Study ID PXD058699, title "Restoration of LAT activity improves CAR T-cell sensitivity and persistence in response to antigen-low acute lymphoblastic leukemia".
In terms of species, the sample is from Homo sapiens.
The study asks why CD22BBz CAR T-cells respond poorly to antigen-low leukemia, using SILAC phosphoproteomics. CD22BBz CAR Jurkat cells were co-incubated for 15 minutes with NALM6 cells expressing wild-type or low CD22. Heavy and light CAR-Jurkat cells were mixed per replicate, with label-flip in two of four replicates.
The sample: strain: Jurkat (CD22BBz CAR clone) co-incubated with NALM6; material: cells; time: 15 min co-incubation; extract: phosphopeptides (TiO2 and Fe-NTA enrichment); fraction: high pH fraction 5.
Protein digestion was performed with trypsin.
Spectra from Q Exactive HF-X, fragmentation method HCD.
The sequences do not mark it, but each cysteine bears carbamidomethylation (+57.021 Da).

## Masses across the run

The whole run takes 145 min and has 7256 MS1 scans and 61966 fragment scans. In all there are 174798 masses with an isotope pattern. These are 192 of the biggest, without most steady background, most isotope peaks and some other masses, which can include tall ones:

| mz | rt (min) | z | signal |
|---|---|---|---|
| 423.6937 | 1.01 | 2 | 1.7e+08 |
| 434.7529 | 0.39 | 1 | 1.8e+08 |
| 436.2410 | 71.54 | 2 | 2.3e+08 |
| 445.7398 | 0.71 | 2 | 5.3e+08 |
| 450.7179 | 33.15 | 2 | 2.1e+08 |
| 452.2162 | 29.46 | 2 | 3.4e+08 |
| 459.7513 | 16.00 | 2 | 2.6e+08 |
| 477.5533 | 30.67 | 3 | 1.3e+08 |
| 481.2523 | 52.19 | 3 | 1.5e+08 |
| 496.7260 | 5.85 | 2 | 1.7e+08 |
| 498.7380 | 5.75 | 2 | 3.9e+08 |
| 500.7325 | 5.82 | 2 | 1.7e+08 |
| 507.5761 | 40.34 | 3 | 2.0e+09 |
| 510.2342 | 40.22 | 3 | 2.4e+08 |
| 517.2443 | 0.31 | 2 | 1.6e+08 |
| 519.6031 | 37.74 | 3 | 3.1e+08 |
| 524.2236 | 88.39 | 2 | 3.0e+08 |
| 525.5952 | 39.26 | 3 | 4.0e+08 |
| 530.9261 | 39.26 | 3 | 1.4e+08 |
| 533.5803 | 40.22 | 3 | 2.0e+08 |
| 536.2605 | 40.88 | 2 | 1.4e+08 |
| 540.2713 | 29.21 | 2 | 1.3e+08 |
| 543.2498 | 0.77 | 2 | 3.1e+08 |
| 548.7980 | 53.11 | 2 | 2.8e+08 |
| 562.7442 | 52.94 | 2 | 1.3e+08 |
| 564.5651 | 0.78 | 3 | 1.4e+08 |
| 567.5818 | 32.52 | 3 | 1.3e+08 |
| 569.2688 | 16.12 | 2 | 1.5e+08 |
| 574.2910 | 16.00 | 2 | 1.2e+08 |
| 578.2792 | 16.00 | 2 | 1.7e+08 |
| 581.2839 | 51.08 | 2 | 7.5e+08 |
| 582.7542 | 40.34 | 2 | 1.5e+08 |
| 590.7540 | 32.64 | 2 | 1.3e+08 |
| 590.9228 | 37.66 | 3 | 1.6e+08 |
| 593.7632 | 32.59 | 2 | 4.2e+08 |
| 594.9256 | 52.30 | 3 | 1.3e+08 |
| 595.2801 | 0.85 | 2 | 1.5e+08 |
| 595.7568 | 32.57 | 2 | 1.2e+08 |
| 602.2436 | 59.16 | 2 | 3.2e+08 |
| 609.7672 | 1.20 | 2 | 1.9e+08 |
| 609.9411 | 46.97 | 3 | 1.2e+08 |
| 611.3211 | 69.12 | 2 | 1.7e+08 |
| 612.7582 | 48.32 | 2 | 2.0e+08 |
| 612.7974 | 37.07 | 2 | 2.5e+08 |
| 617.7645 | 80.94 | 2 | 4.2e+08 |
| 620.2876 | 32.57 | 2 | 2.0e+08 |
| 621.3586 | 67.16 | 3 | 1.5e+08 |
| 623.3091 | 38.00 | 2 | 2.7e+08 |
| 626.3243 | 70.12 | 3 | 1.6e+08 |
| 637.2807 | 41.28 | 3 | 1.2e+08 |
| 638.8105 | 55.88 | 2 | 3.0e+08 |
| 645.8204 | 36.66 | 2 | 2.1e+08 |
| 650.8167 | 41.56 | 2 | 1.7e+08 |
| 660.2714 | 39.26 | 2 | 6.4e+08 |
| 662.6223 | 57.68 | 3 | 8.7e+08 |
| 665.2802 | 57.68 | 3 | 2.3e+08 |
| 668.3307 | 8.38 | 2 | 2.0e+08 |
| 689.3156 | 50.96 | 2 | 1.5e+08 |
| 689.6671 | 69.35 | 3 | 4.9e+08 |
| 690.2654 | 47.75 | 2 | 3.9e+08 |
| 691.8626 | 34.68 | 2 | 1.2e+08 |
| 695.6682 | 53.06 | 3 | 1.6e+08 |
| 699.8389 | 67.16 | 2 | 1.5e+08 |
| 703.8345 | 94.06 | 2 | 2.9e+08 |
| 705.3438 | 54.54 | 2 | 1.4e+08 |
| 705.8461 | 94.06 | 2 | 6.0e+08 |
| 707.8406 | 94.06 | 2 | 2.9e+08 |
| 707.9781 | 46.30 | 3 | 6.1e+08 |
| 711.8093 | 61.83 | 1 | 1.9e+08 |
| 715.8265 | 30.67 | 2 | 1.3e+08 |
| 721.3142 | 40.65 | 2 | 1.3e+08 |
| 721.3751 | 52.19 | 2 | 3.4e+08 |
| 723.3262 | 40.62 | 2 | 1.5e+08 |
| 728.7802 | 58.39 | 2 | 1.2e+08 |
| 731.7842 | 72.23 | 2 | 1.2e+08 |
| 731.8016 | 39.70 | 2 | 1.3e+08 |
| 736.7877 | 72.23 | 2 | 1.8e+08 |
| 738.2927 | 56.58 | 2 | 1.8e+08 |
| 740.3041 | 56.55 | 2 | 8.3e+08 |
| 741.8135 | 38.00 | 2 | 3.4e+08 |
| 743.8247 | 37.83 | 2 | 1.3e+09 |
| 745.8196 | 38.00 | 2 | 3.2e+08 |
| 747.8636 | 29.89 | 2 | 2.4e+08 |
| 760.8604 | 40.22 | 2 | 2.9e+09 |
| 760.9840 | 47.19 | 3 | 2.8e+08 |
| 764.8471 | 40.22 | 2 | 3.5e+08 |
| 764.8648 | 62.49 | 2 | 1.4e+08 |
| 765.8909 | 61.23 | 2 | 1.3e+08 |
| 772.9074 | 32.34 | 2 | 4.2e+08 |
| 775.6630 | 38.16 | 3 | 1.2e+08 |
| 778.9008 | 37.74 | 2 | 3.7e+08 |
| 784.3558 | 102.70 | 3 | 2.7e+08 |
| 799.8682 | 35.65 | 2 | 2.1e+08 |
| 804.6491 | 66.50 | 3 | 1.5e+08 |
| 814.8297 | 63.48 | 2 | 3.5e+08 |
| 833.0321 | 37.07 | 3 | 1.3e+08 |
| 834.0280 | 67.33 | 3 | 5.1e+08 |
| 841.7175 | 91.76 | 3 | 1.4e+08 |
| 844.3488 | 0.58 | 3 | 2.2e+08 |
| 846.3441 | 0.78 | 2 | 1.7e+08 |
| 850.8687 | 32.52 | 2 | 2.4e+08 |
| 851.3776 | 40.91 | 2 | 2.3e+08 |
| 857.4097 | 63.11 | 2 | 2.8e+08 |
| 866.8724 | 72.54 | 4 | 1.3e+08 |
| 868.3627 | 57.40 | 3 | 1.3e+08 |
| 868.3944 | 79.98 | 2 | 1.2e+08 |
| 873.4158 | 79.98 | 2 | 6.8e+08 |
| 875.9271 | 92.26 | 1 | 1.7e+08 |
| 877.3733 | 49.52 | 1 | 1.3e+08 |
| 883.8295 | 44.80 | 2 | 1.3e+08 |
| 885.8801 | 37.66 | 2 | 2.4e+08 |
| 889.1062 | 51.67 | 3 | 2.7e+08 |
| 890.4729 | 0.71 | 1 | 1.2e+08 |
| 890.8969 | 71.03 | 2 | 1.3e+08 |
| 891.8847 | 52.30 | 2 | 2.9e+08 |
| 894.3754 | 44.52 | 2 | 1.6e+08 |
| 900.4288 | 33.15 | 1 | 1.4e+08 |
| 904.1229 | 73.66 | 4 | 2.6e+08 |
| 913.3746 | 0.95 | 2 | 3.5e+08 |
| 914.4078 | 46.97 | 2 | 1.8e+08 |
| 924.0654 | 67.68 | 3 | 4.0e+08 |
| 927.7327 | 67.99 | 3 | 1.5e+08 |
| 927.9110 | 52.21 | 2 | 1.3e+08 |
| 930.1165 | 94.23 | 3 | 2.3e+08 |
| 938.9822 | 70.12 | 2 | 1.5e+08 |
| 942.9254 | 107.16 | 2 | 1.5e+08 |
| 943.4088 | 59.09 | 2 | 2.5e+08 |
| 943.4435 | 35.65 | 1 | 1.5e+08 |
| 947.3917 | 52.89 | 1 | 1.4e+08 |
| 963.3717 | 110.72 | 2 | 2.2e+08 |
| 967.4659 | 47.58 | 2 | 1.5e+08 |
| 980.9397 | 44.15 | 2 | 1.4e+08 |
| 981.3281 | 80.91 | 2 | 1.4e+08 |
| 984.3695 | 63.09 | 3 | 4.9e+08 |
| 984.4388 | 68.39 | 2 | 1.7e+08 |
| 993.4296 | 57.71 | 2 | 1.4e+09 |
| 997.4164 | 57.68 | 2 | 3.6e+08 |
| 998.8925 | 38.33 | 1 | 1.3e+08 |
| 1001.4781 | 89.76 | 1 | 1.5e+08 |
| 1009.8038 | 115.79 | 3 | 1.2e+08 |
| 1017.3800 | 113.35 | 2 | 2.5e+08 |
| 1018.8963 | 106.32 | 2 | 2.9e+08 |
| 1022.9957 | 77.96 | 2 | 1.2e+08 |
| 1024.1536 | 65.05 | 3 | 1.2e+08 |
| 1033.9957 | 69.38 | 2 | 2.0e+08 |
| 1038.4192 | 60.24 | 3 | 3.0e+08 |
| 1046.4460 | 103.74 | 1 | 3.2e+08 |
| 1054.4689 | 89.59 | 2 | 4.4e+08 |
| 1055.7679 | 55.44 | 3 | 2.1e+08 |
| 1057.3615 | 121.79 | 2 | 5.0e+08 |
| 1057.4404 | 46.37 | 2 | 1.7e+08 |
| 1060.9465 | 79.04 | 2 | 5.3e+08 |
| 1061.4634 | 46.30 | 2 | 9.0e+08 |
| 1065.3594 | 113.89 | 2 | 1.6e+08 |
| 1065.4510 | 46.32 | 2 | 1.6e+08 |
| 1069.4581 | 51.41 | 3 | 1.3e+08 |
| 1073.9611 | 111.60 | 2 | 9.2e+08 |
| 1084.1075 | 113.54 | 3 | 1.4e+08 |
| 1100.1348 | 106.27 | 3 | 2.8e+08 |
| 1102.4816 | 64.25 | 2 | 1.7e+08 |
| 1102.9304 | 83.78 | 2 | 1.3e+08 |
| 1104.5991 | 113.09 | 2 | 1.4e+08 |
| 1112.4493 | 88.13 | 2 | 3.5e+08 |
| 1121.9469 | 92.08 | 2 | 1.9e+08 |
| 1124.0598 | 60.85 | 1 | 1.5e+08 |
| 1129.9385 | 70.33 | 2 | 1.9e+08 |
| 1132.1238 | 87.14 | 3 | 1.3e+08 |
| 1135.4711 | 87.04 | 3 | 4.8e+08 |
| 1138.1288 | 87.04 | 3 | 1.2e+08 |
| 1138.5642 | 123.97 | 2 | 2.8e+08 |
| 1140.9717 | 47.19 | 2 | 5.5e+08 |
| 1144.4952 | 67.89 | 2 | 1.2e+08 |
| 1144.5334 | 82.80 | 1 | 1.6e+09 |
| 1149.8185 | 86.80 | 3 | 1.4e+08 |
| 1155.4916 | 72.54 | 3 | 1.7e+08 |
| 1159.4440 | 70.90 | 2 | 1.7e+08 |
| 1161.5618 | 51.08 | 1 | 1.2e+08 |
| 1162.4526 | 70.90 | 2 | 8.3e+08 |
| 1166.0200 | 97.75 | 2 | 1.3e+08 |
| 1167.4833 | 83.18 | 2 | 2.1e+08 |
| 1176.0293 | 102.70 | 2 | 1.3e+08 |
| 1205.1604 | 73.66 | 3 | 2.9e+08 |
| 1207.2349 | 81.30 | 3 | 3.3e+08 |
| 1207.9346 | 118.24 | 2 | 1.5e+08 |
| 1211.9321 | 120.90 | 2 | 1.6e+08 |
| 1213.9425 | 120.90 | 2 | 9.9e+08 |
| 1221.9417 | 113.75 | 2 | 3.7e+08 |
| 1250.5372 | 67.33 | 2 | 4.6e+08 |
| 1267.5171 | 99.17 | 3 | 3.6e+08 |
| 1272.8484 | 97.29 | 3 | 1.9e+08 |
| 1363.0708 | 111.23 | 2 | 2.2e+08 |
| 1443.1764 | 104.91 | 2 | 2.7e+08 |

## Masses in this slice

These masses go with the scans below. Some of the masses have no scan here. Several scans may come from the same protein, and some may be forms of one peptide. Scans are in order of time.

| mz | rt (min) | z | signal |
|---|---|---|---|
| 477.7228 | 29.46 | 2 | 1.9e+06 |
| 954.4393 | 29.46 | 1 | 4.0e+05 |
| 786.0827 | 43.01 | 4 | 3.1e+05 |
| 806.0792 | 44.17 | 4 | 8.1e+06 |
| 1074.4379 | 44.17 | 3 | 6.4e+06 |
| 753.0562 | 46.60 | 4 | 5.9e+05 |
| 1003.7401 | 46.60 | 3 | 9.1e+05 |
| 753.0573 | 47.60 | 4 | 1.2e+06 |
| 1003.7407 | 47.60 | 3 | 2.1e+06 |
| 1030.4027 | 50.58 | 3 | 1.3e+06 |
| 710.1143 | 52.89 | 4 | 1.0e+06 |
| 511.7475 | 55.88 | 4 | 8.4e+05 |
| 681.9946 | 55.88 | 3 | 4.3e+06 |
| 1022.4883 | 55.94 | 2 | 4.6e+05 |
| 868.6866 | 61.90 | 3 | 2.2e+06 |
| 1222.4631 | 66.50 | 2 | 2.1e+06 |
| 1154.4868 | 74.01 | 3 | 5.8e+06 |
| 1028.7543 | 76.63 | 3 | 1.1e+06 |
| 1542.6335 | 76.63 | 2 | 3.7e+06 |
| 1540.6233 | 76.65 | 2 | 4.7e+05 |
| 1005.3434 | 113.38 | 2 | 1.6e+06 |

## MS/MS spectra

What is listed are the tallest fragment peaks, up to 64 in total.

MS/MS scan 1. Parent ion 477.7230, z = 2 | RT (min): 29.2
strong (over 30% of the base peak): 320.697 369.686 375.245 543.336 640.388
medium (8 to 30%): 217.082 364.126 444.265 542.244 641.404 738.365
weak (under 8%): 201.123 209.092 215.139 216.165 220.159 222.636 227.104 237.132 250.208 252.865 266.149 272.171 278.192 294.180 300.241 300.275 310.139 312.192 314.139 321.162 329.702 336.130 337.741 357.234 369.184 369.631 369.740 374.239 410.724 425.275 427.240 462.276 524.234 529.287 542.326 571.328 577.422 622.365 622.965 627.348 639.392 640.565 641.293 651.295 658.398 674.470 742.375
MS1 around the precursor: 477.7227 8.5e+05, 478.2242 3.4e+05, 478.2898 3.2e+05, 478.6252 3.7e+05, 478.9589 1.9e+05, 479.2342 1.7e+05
Explained peaks: y2 278.192, y3 375.245, y4 542.244, y5^2 321.162, y6 738.365, y6^2 369.686, b2 217.082, b3 314.139, y3-18 357.234, y4-98 444.265, y4-18 524.234, y4-98^2 222.636, y5-98 543.336, y5-98^2 272.171, y6-98 640.388, y6-98^2 320.697, int(EP-18) 209.092, int(EP) 227.104, int(PVS[Phospho]) 364.126
Shortlist:
  SEPVS[Phospho]PPR[Label:13C(6)] (99%)
From: Myocyte-specific enhancer factor 2C (MEF2C, Q06413)

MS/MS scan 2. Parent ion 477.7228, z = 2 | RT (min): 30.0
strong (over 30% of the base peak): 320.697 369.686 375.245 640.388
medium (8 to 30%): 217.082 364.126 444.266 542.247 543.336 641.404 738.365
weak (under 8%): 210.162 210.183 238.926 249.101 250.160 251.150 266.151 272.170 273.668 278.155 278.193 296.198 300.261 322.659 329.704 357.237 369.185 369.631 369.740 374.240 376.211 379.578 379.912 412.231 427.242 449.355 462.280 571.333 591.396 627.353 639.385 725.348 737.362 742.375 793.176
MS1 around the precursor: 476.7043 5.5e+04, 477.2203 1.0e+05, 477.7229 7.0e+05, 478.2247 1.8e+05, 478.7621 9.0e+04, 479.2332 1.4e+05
Same precursor as scan 1. Recurring here: that scan's b2, y2, y3, y4, y6 and y6^2.
Explained peaks: y2 278.193, y3 375.245, y4 542.247, y6 738.365, y6^2 369.686, b2 217.082, y3-18 357.237, y4-98 444.266, y5-98 543.336, y5-98^2 272.170, y6-98 640.388, y6-98^2 320.697, int(PVS[Phospho]) 364.126
Shortlist:
  SEPVS[Phospho]PPR[Label:13C(6)] (99%)
From: Myocyte-specific enhancer factor 2C (MEF2C, Q06413)

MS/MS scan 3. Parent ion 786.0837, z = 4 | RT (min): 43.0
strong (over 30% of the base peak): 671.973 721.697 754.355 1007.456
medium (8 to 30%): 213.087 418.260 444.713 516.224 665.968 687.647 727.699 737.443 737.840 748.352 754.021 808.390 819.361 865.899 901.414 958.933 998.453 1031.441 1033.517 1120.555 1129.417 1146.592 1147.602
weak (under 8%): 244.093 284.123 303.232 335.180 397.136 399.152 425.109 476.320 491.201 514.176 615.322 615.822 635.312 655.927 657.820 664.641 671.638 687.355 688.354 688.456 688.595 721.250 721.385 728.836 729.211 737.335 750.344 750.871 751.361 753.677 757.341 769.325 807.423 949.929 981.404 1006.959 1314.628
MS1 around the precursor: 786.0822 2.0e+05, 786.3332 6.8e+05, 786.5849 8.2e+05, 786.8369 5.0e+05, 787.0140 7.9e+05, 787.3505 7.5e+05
Explained peaks: y3 476.320, y6 807.423, y8 1033.517, y9 1120.555, y11 1314.628, y11^2 657.820, y13^2 750.871, y14^2 808.390, y15^2 865.899, y16^2 901.414, y17^2 958.933, y18^2 1007.456, y18^3 671.973, b3 303.232, y17-18^2 949.929, y18-18^2 998.453, int(PDA) 284.123, int(DPDA) 399.152, int(PDADD) 514.176
Shortlist:
  K[Label:2H(4)]GLNGCDS[Phospho]PDPDADDSVGHSPESEDK[Label:2H(4)]YR[Label:13C(6)] (90%)
From: Myocyte-specific enhancer factor 2C (MEF2C, Q06413)

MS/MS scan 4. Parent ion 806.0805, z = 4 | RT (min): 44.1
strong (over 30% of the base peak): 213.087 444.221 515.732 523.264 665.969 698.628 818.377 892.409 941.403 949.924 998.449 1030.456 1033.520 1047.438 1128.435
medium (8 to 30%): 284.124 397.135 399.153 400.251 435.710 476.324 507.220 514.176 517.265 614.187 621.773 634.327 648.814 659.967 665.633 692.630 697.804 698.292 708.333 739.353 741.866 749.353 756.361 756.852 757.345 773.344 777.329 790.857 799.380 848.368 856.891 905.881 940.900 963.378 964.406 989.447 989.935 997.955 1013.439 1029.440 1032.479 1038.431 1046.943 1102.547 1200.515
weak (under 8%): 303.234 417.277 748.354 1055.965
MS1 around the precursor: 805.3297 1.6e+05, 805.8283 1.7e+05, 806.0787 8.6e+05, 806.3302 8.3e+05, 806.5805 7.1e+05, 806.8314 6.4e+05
Compared with scan 3, this peptide measures about 79.99 Da heavier. Recurring here: that scan's b3, y3 and y8. Moved by the same mass, divided by the ion's charge: scan 3's y9 to 1200.515, y11^2 to 697.804, y13^2 to 790.857, y14^2 to 848.368, y15^2 to 905.881.
Explained peaks: y3 476.324, y8 1033.520, y8^2 517.265, y9 1200.515, y11^2 697.804, y13^2 790.857, y14^2 848.368, y15^2 905.881, y16^2 941.403, y18^2 1047.438, y18^3 698.628, b3 303.234, b4 417.277, b6 634.327, b7 749.353, b10 1128.435, y9-98 1102.547, y11-98^2 648.814, y13-98^2 741.866, y14-98^2 799.380, y15-98^2 856.891, y16-98^2 892.409, y17-98^2 949.924, y18-98^2 998.449, y18-18^2 1038.431, y19-98^2 1055.965, b4-17 400.251, b8-98 818.377, b10-98 1030.456, b10-98^2 515.732, b12-98^2 621.773, int(PD) 213.087, int(PDA) 284.124, int(DPDA) 399.153, int(PDADD) 514.176
Shortlist:
  K[Label:2H(4)]GLNGCDS[Phospho]PDPDADDSVGHS[Phospho]PESEDK[Label:2H(4)]YR[Label:13C(6)] (99%)
From: Myocyte-specific enhancer factor 2C (MEF2C, Q06413)

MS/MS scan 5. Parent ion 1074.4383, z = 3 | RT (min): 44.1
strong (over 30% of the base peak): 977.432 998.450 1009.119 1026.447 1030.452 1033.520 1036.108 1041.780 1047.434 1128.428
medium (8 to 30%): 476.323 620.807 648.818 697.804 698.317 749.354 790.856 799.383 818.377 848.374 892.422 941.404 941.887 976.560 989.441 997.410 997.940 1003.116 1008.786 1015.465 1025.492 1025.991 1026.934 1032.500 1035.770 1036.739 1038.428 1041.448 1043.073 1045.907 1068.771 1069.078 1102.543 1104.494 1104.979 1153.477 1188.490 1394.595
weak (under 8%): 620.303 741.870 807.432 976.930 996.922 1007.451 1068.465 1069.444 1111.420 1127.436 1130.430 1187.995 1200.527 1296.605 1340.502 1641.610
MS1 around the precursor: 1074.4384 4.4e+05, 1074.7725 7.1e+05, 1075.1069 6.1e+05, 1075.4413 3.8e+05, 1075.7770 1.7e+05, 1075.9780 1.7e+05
Same neutral mass as scan 4, in a different charge state and at about the same time. Recurring here: scan 4's y3, y8, y9, y11^2, y13^2, y14^2, y16^2 and y18^2.
Explained peaks: y3 476.323, y6 807.432, y8 1033.520, y9 1200.527, y11 1394.595, y11^2 697.804, y13^2 790.856, y14^2 848.374, y16^2 941.404, y18^2 1047.434, y20^2 1153.477, b7 749.354, b10 1128.428, b12 1340.502, b15 1641.610, y9-98 1102.543, y10-98^2 620.303, y11-98 1296.605, y11-98^2 648.818, y13-98^2 741.870, y14-98^2 799.383, y16-98^2 892.422, y18-98^2 998.450, y18-18^2 1038.428, y20-98^2 1104.494, y21-98^2 1187.995, b8-98 818.377, b10-98 1030.452, b10-17 1111.420, b20-98^2 1045.907, p-98^3 1041.780, p-17^3 1068.771, y10-98^2 iso1 620.807, y21-98^2 iso1 1188.490
Shortlist:
  K[Label:2H(4)]GLNGCDS[Phospho]PDPDADDSVGHS[Phospho]PESEDK[Label:2H(4)]YR[Label:13C(6)] (90%)
From: Myocyte-specific enhancer factor 2C (MEF2C, Q06413)

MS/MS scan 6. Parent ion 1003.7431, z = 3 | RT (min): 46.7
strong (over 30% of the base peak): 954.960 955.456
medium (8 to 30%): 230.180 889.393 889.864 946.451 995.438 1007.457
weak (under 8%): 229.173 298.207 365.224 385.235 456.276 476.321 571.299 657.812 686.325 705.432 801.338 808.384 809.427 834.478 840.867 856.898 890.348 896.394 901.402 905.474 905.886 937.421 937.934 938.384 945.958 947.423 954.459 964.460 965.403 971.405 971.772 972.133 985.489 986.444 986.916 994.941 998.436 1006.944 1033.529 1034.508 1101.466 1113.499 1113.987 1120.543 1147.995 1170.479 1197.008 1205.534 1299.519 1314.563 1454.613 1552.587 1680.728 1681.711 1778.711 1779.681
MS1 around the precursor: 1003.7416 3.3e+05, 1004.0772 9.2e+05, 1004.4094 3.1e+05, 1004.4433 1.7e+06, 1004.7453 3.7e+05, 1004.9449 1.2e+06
Compared with scan 3, the neutral mass is about 132.10 Da lighter. The peaks in common include that scan's y3, y8, y9, y11^2, y14^2, y16^2 and y18^2.
Explained peaks: y3 476.321, y8 1033.529, y9 1120.543, y11^2 657.812, y14^2 808.384, y16^2 901.402, y18^2 1007.457, y20^2 1113.499, y21^2 1197.008, y15-18^2 856.898, y18-18^2 998.436, y21-98^2 1147.995, y22-98^2 1205.534
Shortlist:
  GLNGCDS[Phospho]PDPDADDSVGHSPESEDK[Label:2H(4)]YR[Label:13C(6)] (90%)
From: Myocyte-specific enhancer factor 2C (MEF2C, Q06413)

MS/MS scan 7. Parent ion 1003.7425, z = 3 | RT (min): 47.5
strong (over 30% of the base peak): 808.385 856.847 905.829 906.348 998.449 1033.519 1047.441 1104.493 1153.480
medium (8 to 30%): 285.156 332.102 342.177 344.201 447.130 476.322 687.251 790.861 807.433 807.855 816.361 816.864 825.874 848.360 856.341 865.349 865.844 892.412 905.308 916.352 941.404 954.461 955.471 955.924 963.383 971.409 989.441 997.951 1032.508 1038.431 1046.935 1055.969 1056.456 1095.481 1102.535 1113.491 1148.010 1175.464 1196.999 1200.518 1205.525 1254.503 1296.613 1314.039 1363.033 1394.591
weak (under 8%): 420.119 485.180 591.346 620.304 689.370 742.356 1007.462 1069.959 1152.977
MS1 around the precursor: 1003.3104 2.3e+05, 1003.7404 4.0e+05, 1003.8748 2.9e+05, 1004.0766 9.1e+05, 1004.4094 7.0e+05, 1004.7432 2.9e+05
Same precursor as scan 6. A modification may sit on another residue here, which would move the fragments between the two sites. Recurring here: that scan's y3, y8 and y21^2.
Explained peaks: y2 344.201, y3 476.322, y4 591.346, y6 807.433, y8 1033.519, y9 1200.518, y11 1394.591, y13^2 790.861, y14^2 848.360, y16^2 941.404, y18^2 1047.441, y20^2 1153.480, y21^2 1196.999, y22^2 1254.503, y24^2 1363.033, b3 285.156, b4 342.177, b9 916.352, y9-98 1102.535, y10-98^2 620.304, y11-98 1296.613, y16-98^2 892.412, y18-98^2 998.449, y18-18^2 1038.431, y19-98^2 1055.969, y20-98^2 1104.493, y21-98^2 1148.010, y22-98^2 1205.525, y24-98^2 1314.039, b5-17 485.180, b7-17 687.251, int(NGC) 332.102, int(GCDS) 420.119, int(NGCD) 447.130
Shortlist:
  GLNGCDSPDPDADDSVGHS[Phospho]PESEDK[Label:2H(4)]YR[Label:13C(6)] (99%)
From: Myocyte-specific enhancer factor 2C (MEF2C, Q06413)

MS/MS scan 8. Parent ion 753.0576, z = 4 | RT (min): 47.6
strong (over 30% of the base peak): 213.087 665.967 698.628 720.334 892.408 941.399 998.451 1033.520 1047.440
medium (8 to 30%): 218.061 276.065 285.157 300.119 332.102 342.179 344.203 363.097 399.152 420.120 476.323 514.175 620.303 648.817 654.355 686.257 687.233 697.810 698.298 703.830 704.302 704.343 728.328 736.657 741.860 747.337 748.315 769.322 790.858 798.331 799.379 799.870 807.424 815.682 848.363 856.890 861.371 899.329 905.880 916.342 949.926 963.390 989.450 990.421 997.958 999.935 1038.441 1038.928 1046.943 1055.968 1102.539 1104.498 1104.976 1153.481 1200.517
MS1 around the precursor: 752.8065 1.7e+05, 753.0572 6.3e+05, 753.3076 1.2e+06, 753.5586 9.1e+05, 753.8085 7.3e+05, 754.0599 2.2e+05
The same neutral mass as scan 7, in a different charge state and at about the same time. The peaks in common include that scan's y6, y8, y9, y13^2, y14^2, y16^2, y18^2 and y20^2.
Explained peaks: y2 344.203, y3 476.323, y6 807.424, y8 1033.520, y9 1200.517, y11^2 697.810, y12^2 747.337, y13^2 790.858, y14^2 848.363, y15^2 905.880, y16^2 941.399, y18^2 1047.440, y18^3 698.628, y20^2 1153.481, y20^3 769.322, y21^3 798.331, b3 285.157, b4 342.179, b9 916.342, y9-98 1102.539, y10-98^2 620.303, y11-98^2 648.817, y13-98^2 741.860, y14-98^2 799.379, y15-98^2 856.890, y16-98^2 892.408, y17-98^2 949.926, y18-98^2 998.451, y18-18^2 1038.441, y18-17^2 1038.928, y19-98^2 1055.968, y20-98^2 1104.498, b7-18 686.257, b9-17 899.329, int(PD) 213.087, int(GC) 218.061, int(CD) 276.065, int(DSP) 300.119, int(NGC) 332.102, int(CDS) 363.097, int(DPDA) 399.152, int(GCDS) 420.120, int(PDADD) 514.175
Shortlist:
  GLNGCDSPDPDADDSVGHS[Phospho]PESEDK[Label:2H(4)]YR[Label:13C(6)] (99%)
From: Myocyte-specific enhancer factor 2C (MEF2C, Q06413)

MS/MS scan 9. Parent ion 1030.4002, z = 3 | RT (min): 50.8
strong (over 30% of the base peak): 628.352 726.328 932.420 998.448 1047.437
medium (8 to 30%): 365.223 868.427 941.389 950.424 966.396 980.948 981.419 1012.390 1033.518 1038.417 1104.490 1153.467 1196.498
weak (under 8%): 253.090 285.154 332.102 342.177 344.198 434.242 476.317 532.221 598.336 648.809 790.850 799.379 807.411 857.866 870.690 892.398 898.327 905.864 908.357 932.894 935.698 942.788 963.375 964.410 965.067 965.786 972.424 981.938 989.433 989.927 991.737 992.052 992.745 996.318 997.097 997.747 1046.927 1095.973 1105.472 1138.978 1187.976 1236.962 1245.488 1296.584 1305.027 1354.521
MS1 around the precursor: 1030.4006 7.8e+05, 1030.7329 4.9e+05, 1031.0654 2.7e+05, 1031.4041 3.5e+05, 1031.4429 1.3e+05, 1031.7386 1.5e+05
Relative to scan 6, the neutral mass is about 79.97 Da heavier. Shared peaks include that scan's y3 and y8. Moved by the same mass, divided by the ion's charge: that scan's y16^2 to 941.389, y18^2 to 1047.437, y20^2 to 1153.467.
Explained peaks: y2 344.198, y3 476.317, y6 807.411, y8 1033.518, y13^2 790.850, y15^2 905.864, y16^2 941.389, y18^2 1047.437, y20^2 1153.467, y21^2 1236.962, b3 285.154, b4 342.177, b9 996.318, y11-98 1296.584, y11-98^2 648.809, y14-98^2 799.379, y16-98^2 892.398, y16-17^2 932.894, y18-98^2 998.448, y18-18^2 1038.417, y20-98^2 1104.490, y21-98^2 1187.976, y22-98^2 1245.488, b9-98 898.327, p-98^3 997.747, int(NGC) 332.102
Shortlist:
  GLNGCDS[Phospho]PDPDADDSVGHS[Phospho]PESEDK[Label:2H(4)]YR[Label:13C(6)] (98%)
From: Myocyte-specific enhancer factor 2C (MEF2C, Q06413)

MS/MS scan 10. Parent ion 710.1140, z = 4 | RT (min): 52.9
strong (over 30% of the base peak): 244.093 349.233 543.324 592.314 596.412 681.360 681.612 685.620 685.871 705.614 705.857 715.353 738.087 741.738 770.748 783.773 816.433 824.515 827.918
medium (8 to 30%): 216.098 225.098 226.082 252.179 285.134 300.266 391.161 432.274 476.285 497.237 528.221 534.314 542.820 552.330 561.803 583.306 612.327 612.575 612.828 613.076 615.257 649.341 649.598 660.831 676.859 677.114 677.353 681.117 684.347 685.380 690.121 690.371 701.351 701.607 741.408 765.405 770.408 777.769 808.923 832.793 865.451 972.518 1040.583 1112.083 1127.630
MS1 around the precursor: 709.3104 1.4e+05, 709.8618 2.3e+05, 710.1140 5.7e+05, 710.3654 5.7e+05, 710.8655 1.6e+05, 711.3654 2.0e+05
Explained peaks: y5 596.412, y9^2 592.314, y19^3 741.738, y20^3 770.748, y21^3 816.433, y21^4 612.575, y22^3 865.451, b2 244.093, b3 391.161, b4 528.221, b5 615.257, b14^2 770.408, b15^2 827.918, b17^3 649.341, y9-98^2 543.324, y9-18^2 583.306, y13-98^2 741.408, b2-18 226.082, a2 216.098, p-98^4 685.620, p-18^4 705.614, p-17^4 705.857, int(HS) 225.098, int(FH) 285.134, y21^4 iso1 612.828, y21^4 iso2 613.076, p-98^4 iso1 685.871
Shortlist:
  NEFHSPIGLTR[Label:13C(6)]PSPDER[Label:13C(6)]ES[Phospho]PSVK[Label:2H(4)]R[Label:13C(6)] (90%)
From: Myocyte-specific enhancer factor 2C (MEF2C, Q06413)

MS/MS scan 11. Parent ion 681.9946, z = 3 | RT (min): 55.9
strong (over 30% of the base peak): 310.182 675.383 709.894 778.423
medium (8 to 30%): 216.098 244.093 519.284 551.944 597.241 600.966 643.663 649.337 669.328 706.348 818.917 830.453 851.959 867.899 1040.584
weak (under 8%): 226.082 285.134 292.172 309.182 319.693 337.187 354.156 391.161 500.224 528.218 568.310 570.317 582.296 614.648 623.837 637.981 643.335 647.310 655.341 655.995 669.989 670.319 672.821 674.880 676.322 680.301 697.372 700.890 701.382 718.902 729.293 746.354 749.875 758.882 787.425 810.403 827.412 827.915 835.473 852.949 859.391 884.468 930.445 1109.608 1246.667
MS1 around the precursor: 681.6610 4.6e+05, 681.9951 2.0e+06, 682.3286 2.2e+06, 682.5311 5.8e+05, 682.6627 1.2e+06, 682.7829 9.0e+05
Relative to scan 10, this peptide measures about 793.46 Da lighter. Recurring here: scan 10's b2, b3 and b4. Shifted by that mass, divided by the ion's charge: scan 10's y21^3 to 551.944 (y14^3 here), y22^3 to 600.966 (y15^3 here).
Explained peaks: y2 310.182, y6 706.348, y10^2 570.317, y12^2 675.383, y13^2 758.882, y14^2 827.412, y14^3 551.944, y15^3 600.966, b2 244.093, b3 391.161, b4 528.218, b15^2 867.899, y2-18 292.172, y13-98^2 709.894, y13-18^2 749.875, y14-98^2 778.423, y15-98^2 851.959, b2-18 226.082, b5-98 597.241, b15-98^2 818.917, b15-17^2 859.391, a2 216.098, a4 500.224, p-98^3 649.337, p-17^3 676.322, int(FH) 285.134, y14^2 iso1 827.915
Shortlist:
  NEFHS[Phospho]PIGLTR[Label:13C(6)]PSPDER[Label:13C(6)] (99%)
From: Myocyte-specific enhancer factor 2C (MEF2C, Q06413)

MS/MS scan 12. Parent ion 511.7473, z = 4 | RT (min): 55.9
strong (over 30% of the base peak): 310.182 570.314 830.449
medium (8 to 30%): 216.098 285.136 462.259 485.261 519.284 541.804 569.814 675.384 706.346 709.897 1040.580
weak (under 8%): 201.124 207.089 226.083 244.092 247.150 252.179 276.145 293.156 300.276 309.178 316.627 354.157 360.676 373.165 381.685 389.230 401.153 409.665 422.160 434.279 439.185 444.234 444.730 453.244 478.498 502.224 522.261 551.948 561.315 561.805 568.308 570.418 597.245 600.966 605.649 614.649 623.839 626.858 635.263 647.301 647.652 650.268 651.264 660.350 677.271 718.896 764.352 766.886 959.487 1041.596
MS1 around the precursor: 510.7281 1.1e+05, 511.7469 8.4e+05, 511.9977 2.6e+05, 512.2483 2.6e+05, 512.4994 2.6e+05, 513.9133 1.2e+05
The same neutral mass as scan 11, in a different charge state and at about the same time. Recurring here: that scan's b2, y2, y6, y10^2, y12^2, y14^3 and y15^3.
Explained peaks: y2 310.182, y4 522.261, y6 706.346, y8^2 485.261, y9^2 541.804, y10^2 570.314, y11^2 626.858, y12^2 675.384, y14^3 551.948, y15^3 600.966, b2 244.092, y2-17 293.156, y10-17^2 561.805, y13-98^2 709.897, b2-18 226.083, b5-98 597.245, a2 216.098, int(FH) 285.136, int(GLTR[Label:13C(6)]) 434.279
Shortlist:
  NEFHS[Phospho]PIGLTR[Label:13C(6)]PSPDER[Label:13C(6)] (99%)
From: Myocyte-specific enhancer factor 2C (MEF2C, Q06413)

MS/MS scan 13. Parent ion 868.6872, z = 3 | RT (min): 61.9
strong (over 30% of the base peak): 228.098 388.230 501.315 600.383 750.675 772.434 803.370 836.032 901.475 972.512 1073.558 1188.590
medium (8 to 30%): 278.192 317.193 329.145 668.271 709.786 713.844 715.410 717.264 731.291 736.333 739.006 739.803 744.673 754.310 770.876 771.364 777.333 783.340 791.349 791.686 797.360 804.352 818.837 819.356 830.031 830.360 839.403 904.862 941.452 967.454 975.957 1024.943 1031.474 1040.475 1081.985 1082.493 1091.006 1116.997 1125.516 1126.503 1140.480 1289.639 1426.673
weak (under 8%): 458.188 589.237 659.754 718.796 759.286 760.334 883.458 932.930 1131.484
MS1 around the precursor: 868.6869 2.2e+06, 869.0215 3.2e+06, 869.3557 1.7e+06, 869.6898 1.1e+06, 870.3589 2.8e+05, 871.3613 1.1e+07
Explained peaks: y3 317.193, y4 388.230, y5 501.315, y6 600.383, y7 715.410, y8 772.434, y9 901.475, y10 972.512, y11 1073.558, y12 1188.590, y13 1289.639, y14^2 713.844, y15^2 770.876, y16^2 839.403, y18^2 941.452, y19^2 1024.943, y21^3 760.334, y9-18 883.458, y18-17^2 932.930, y19-98^2 975.957, y20-98^2 1040.475, y21-98^2 1091.006, y21-17^2 1131.484, b3-98 228.098, b4-98 329.145, b5-98 458.188, b13-98^2 717.264, p-98^3 836.032
Shortlist:
  SAS[Phospho]TES[Phospho]GFHNHTDTAEGDVIAAAR (50%)
  S[Phospho]ASTES[Phospho]GFHNHTDTAEGDVIAAAR (45%)
Too few site-determining ions to place the modification firmly.
From: Amyloid-beta A4 precursor protein-binding family A member 1 (APBA1, Q02410)

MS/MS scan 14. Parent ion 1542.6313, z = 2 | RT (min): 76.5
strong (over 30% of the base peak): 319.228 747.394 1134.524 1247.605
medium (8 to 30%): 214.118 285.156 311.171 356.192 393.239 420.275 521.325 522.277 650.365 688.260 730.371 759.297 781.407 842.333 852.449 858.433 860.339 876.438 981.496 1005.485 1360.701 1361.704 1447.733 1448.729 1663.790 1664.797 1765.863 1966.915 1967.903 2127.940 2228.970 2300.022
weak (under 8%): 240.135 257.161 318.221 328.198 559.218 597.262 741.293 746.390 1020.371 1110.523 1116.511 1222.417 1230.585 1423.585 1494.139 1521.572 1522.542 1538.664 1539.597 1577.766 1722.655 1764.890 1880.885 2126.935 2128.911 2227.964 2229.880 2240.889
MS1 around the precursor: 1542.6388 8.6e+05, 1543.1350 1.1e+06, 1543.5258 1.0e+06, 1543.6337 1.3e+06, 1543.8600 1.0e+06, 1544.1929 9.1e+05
Explained peaks: y3 393.239, y4 522.277, y6 747.394, y7 876.438, y8 1005.485, y9 1134.524, y10 1247.605, y11 1360.701, y12 1447.733, y14 1663.790, y17 1966.915, y18 2126.935, y19 2227.964, y6-17 730.371, y7-18 858.433, y9-18 1116.511, y10-17 1230.585, b5-98 559.218, b6-98 688.260, b7-98 759.297, b8-98 860.339, b9-98 1020.371, b11-98 1222.417, int(PQENQ) 597.262, y11 iso1 1361.704, y12 iso1 1448.729, y14 iso1 1664.797, y17 iso1 1967.903, y18 iso1 2127.940, y19 iso1 2228.970
Shortlist:
  S[Phospho]ISCEEATCSDTSESILEEEPQENQK[Label:2H(4)] (55%)
  SIS[Phospho]CEEATCSDTSESILEEEPQENQK[Label:2H(4)] (40%)
Too few site-determining ions to place the modification firmly.
From: Unconventional prefoldin RPB5 interactor 1 (URI1, O94763)

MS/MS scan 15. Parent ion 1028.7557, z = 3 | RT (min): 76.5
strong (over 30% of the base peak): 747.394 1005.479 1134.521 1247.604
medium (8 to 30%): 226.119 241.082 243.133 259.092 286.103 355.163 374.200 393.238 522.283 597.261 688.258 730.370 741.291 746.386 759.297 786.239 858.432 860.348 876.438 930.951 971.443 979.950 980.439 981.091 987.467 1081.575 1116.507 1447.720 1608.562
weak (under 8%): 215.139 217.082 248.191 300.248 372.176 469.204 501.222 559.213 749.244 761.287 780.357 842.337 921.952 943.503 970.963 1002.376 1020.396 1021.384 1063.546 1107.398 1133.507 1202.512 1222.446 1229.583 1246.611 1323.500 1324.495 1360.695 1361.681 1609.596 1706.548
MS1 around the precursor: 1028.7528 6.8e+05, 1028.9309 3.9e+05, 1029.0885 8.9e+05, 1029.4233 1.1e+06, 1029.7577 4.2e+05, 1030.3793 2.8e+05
Explained peaks: y3 393.238, y4 522.283, y6 747.394, y6^2 374.200, y7 876.438, y8 1005.479, y9 1134.521, y10 1247.604, y11 1360.695, y12 1447.720, b6 786.239, y6-17 730.370, y7-18 858.432, y8-18 987.467, y9-18 1116.507, y10-18 1229.583, b5-98 559.213, b6-98 688.258, b7-98 759.297, b8-98 860.348, b10-98 1107.398, b11-98 1222.446, b15-18 1706.548, int(LE-28) 215.139, int(DT) 217.082, int(PQ) 226.119, int(EE-18) 241.082, int(LE) 243.133, int(EE) 259.092, int(EPQ) 355.163, int(LEE) 372.176, int(PQEN) 469.204, int(LEEE) 501.222, int(PQENQ) 597.261
Shortlist:
  S[Phospho]ISCEEATCSDTSESILEEEPQENQK[Label:2H(4)] (55%)
  SIS[Phospho]CEEATCSDTSESILEEEPQENQK[Label:2H(4)] (40%)
Too few site-determining ions to place the modification firmly.
From: Unconventional prefoldin RPB5 interactor 1 (URI1, O94763)

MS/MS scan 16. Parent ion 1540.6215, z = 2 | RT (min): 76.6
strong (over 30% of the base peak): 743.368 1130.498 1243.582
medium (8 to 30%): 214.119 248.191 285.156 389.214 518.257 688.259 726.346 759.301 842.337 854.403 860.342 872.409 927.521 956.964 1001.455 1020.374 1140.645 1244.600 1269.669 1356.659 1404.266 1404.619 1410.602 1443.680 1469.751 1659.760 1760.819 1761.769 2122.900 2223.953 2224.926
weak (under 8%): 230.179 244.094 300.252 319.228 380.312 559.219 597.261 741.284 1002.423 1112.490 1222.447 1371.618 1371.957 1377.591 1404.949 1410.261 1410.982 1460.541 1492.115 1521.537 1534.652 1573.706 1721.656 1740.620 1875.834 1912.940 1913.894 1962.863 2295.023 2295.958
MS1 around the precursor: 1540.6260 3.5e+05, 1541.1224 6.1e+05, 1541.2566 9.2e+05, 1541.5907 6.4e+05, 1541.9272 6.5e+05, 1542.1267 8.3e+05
Explained peaks: y3 389.214, y4 518.257, y6 743.368, y7 872.409, y8 1001.455, y9 1130.498, y10 1243.582, y11 1356.659, y12 1443.680, y14 1659.760, y15 1760.819, y16 1875.834, y17 1962.863, y18 2122.900, y19 2223.953, y19^2 1112.490, y20 2295.023, y6-17 726.346, y7-18 854.403, b5-98 559.219, b6-98 688.259, b7-98 759.301, b8-98 860.342, b9-98 1020.374, b11-98 1222.447, int(EN) 244.094, int(PQENQ) 597.261
Shortlist:
  S[Phospho]ISCEEATCSDTSESILEEEPQENQK (55%)
  SIS[Phospho]CEEATCSDTSESILEEEPQENQK (45%)
Too few site-determining ions to place the modification firmly.
From: Unconventional prefoldin RPB5 interactor 1 (URI1, O94763)

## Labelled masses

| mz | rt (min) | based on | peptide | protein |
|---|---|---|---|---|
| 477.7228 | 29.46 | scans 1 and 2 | SEPVS[Phospho]PPR[Label:13C(6)] | MEF2C |
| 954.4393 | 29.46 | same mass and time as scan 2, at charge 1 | SEPVS[Phospho]PPR[Label:13C(6)] | MEF2C |
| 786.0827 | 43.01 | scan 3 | K[Label:2H(4)]GLNGCDS[Phospho]PDPDADDSVGHSPESEDK[Label:2H(4)]YR[Label:13C(6)] | MEF2C |
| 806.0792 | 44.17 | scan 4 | K[Label:2H(4)]GLNGCDS[Phospho]PDPDADDSVGHS[Phospho]PESEDK[Label:2H(4)]YR[Label:13C(6)] | MEF2C |
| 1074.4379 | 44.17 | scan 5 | K[Label:2H(4)]GLNGCDS[Phospho]PDPDADDSVGHS[Phospho]PESEDK[Label:2H(4)]YR[Label:13C(6)] | MEF2C |
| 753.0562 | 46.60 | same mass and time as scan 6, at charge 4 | GLNGCDS[Phospho]PDPDADDSVGHSPESEDK[Label:2H(4)]YR[Label:13C(6)] | MEF2C |
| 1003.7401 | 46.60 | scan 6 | GLNGCDS[Phospho]PDPDADDSVGHSPESEDK[Label:2H(4)]YR[Label:13C(6)] | MEF2C |
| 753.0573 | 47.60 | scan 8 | GLNGCDSPDPDADDSVGHS[Phospho]PESEDK[Label:2H(4)]YR[Label:13C(6)] | MEF2C |
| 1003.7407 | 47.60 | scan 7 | GLNGCDSPDPDADDSVGHS[Phospho]PESEDK[Label:2H(4)]YR[Label:13C(6)] | MEF2C |
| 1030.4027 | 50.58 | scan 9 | GLNGCDS[Phospho]PDPDADDSVGHS[Phospho]PESEDK[Label:2H(4)]YR[Label:13C(6)] | MEF2C |
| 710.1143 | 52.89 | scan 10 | NEFHSPIGLTR[Label:13C(6)]PSPDER[Label:13C(6)]ES[Phospho]PSVK[Label:2H(4)]R[Label:13C(6)] | MEF2C |
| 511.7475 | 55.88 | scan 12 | NEFHS[Phospho]PIGLTR[Label:13C(6)]PSPDER[Label:13C(6)] | MEF2C |
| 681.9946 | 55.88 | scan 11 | NEFHS[Phospho]PIGLTR[Label:13C(6)]PSPDER[Label:13C(6)] | MEF2C |
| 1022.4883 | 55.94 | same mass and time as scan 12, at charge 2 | NEFHS[Phospho]PIGLTR[Label:13C(6)]PSPDER[Label:13C(6)] | MEF2C |
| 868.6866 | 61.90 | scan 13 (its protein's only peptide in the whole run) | SAS[Phospho]TES[Phospho]GFHNHTDTAEGDVIAAAR (site uncertain) | APBA1 (rests on one peptide) |
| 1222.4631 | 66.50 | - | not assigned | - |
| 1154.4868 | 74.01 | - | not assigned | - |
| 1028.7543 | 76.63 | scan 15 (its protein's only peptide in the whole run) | S[Phospho]ISCEEATCSDTSESILEEEPQENQK[Label:2H(4)] (site uncertain) | URI1 (rests on one peptide) |
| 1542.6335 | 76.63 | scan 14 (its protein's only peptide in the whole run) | S[Phospho]ISCEEATCSDTSESILEEEPQENQK[Label:2H(4)] (site uncertain) | URI1 (rests on one peptide) |
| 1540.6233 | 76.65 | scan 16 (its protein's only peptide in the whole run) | S[Phospho]ISCEEATCSDTSESILEEEPQENQK (site uncertain) | URI1 (rests on one peptide) |
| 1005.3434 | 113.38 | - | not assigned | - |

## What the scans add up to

- Scans 1, 2, 3, 4, 5, 6, 7, 8, 9, 10, 11 and 12: 5 peptides of Myocyte-specific enhancer factor 2C (MEF2C, Q06413). These scans cover residues 91-118, 392-399 and 441-464 of its 473 residues.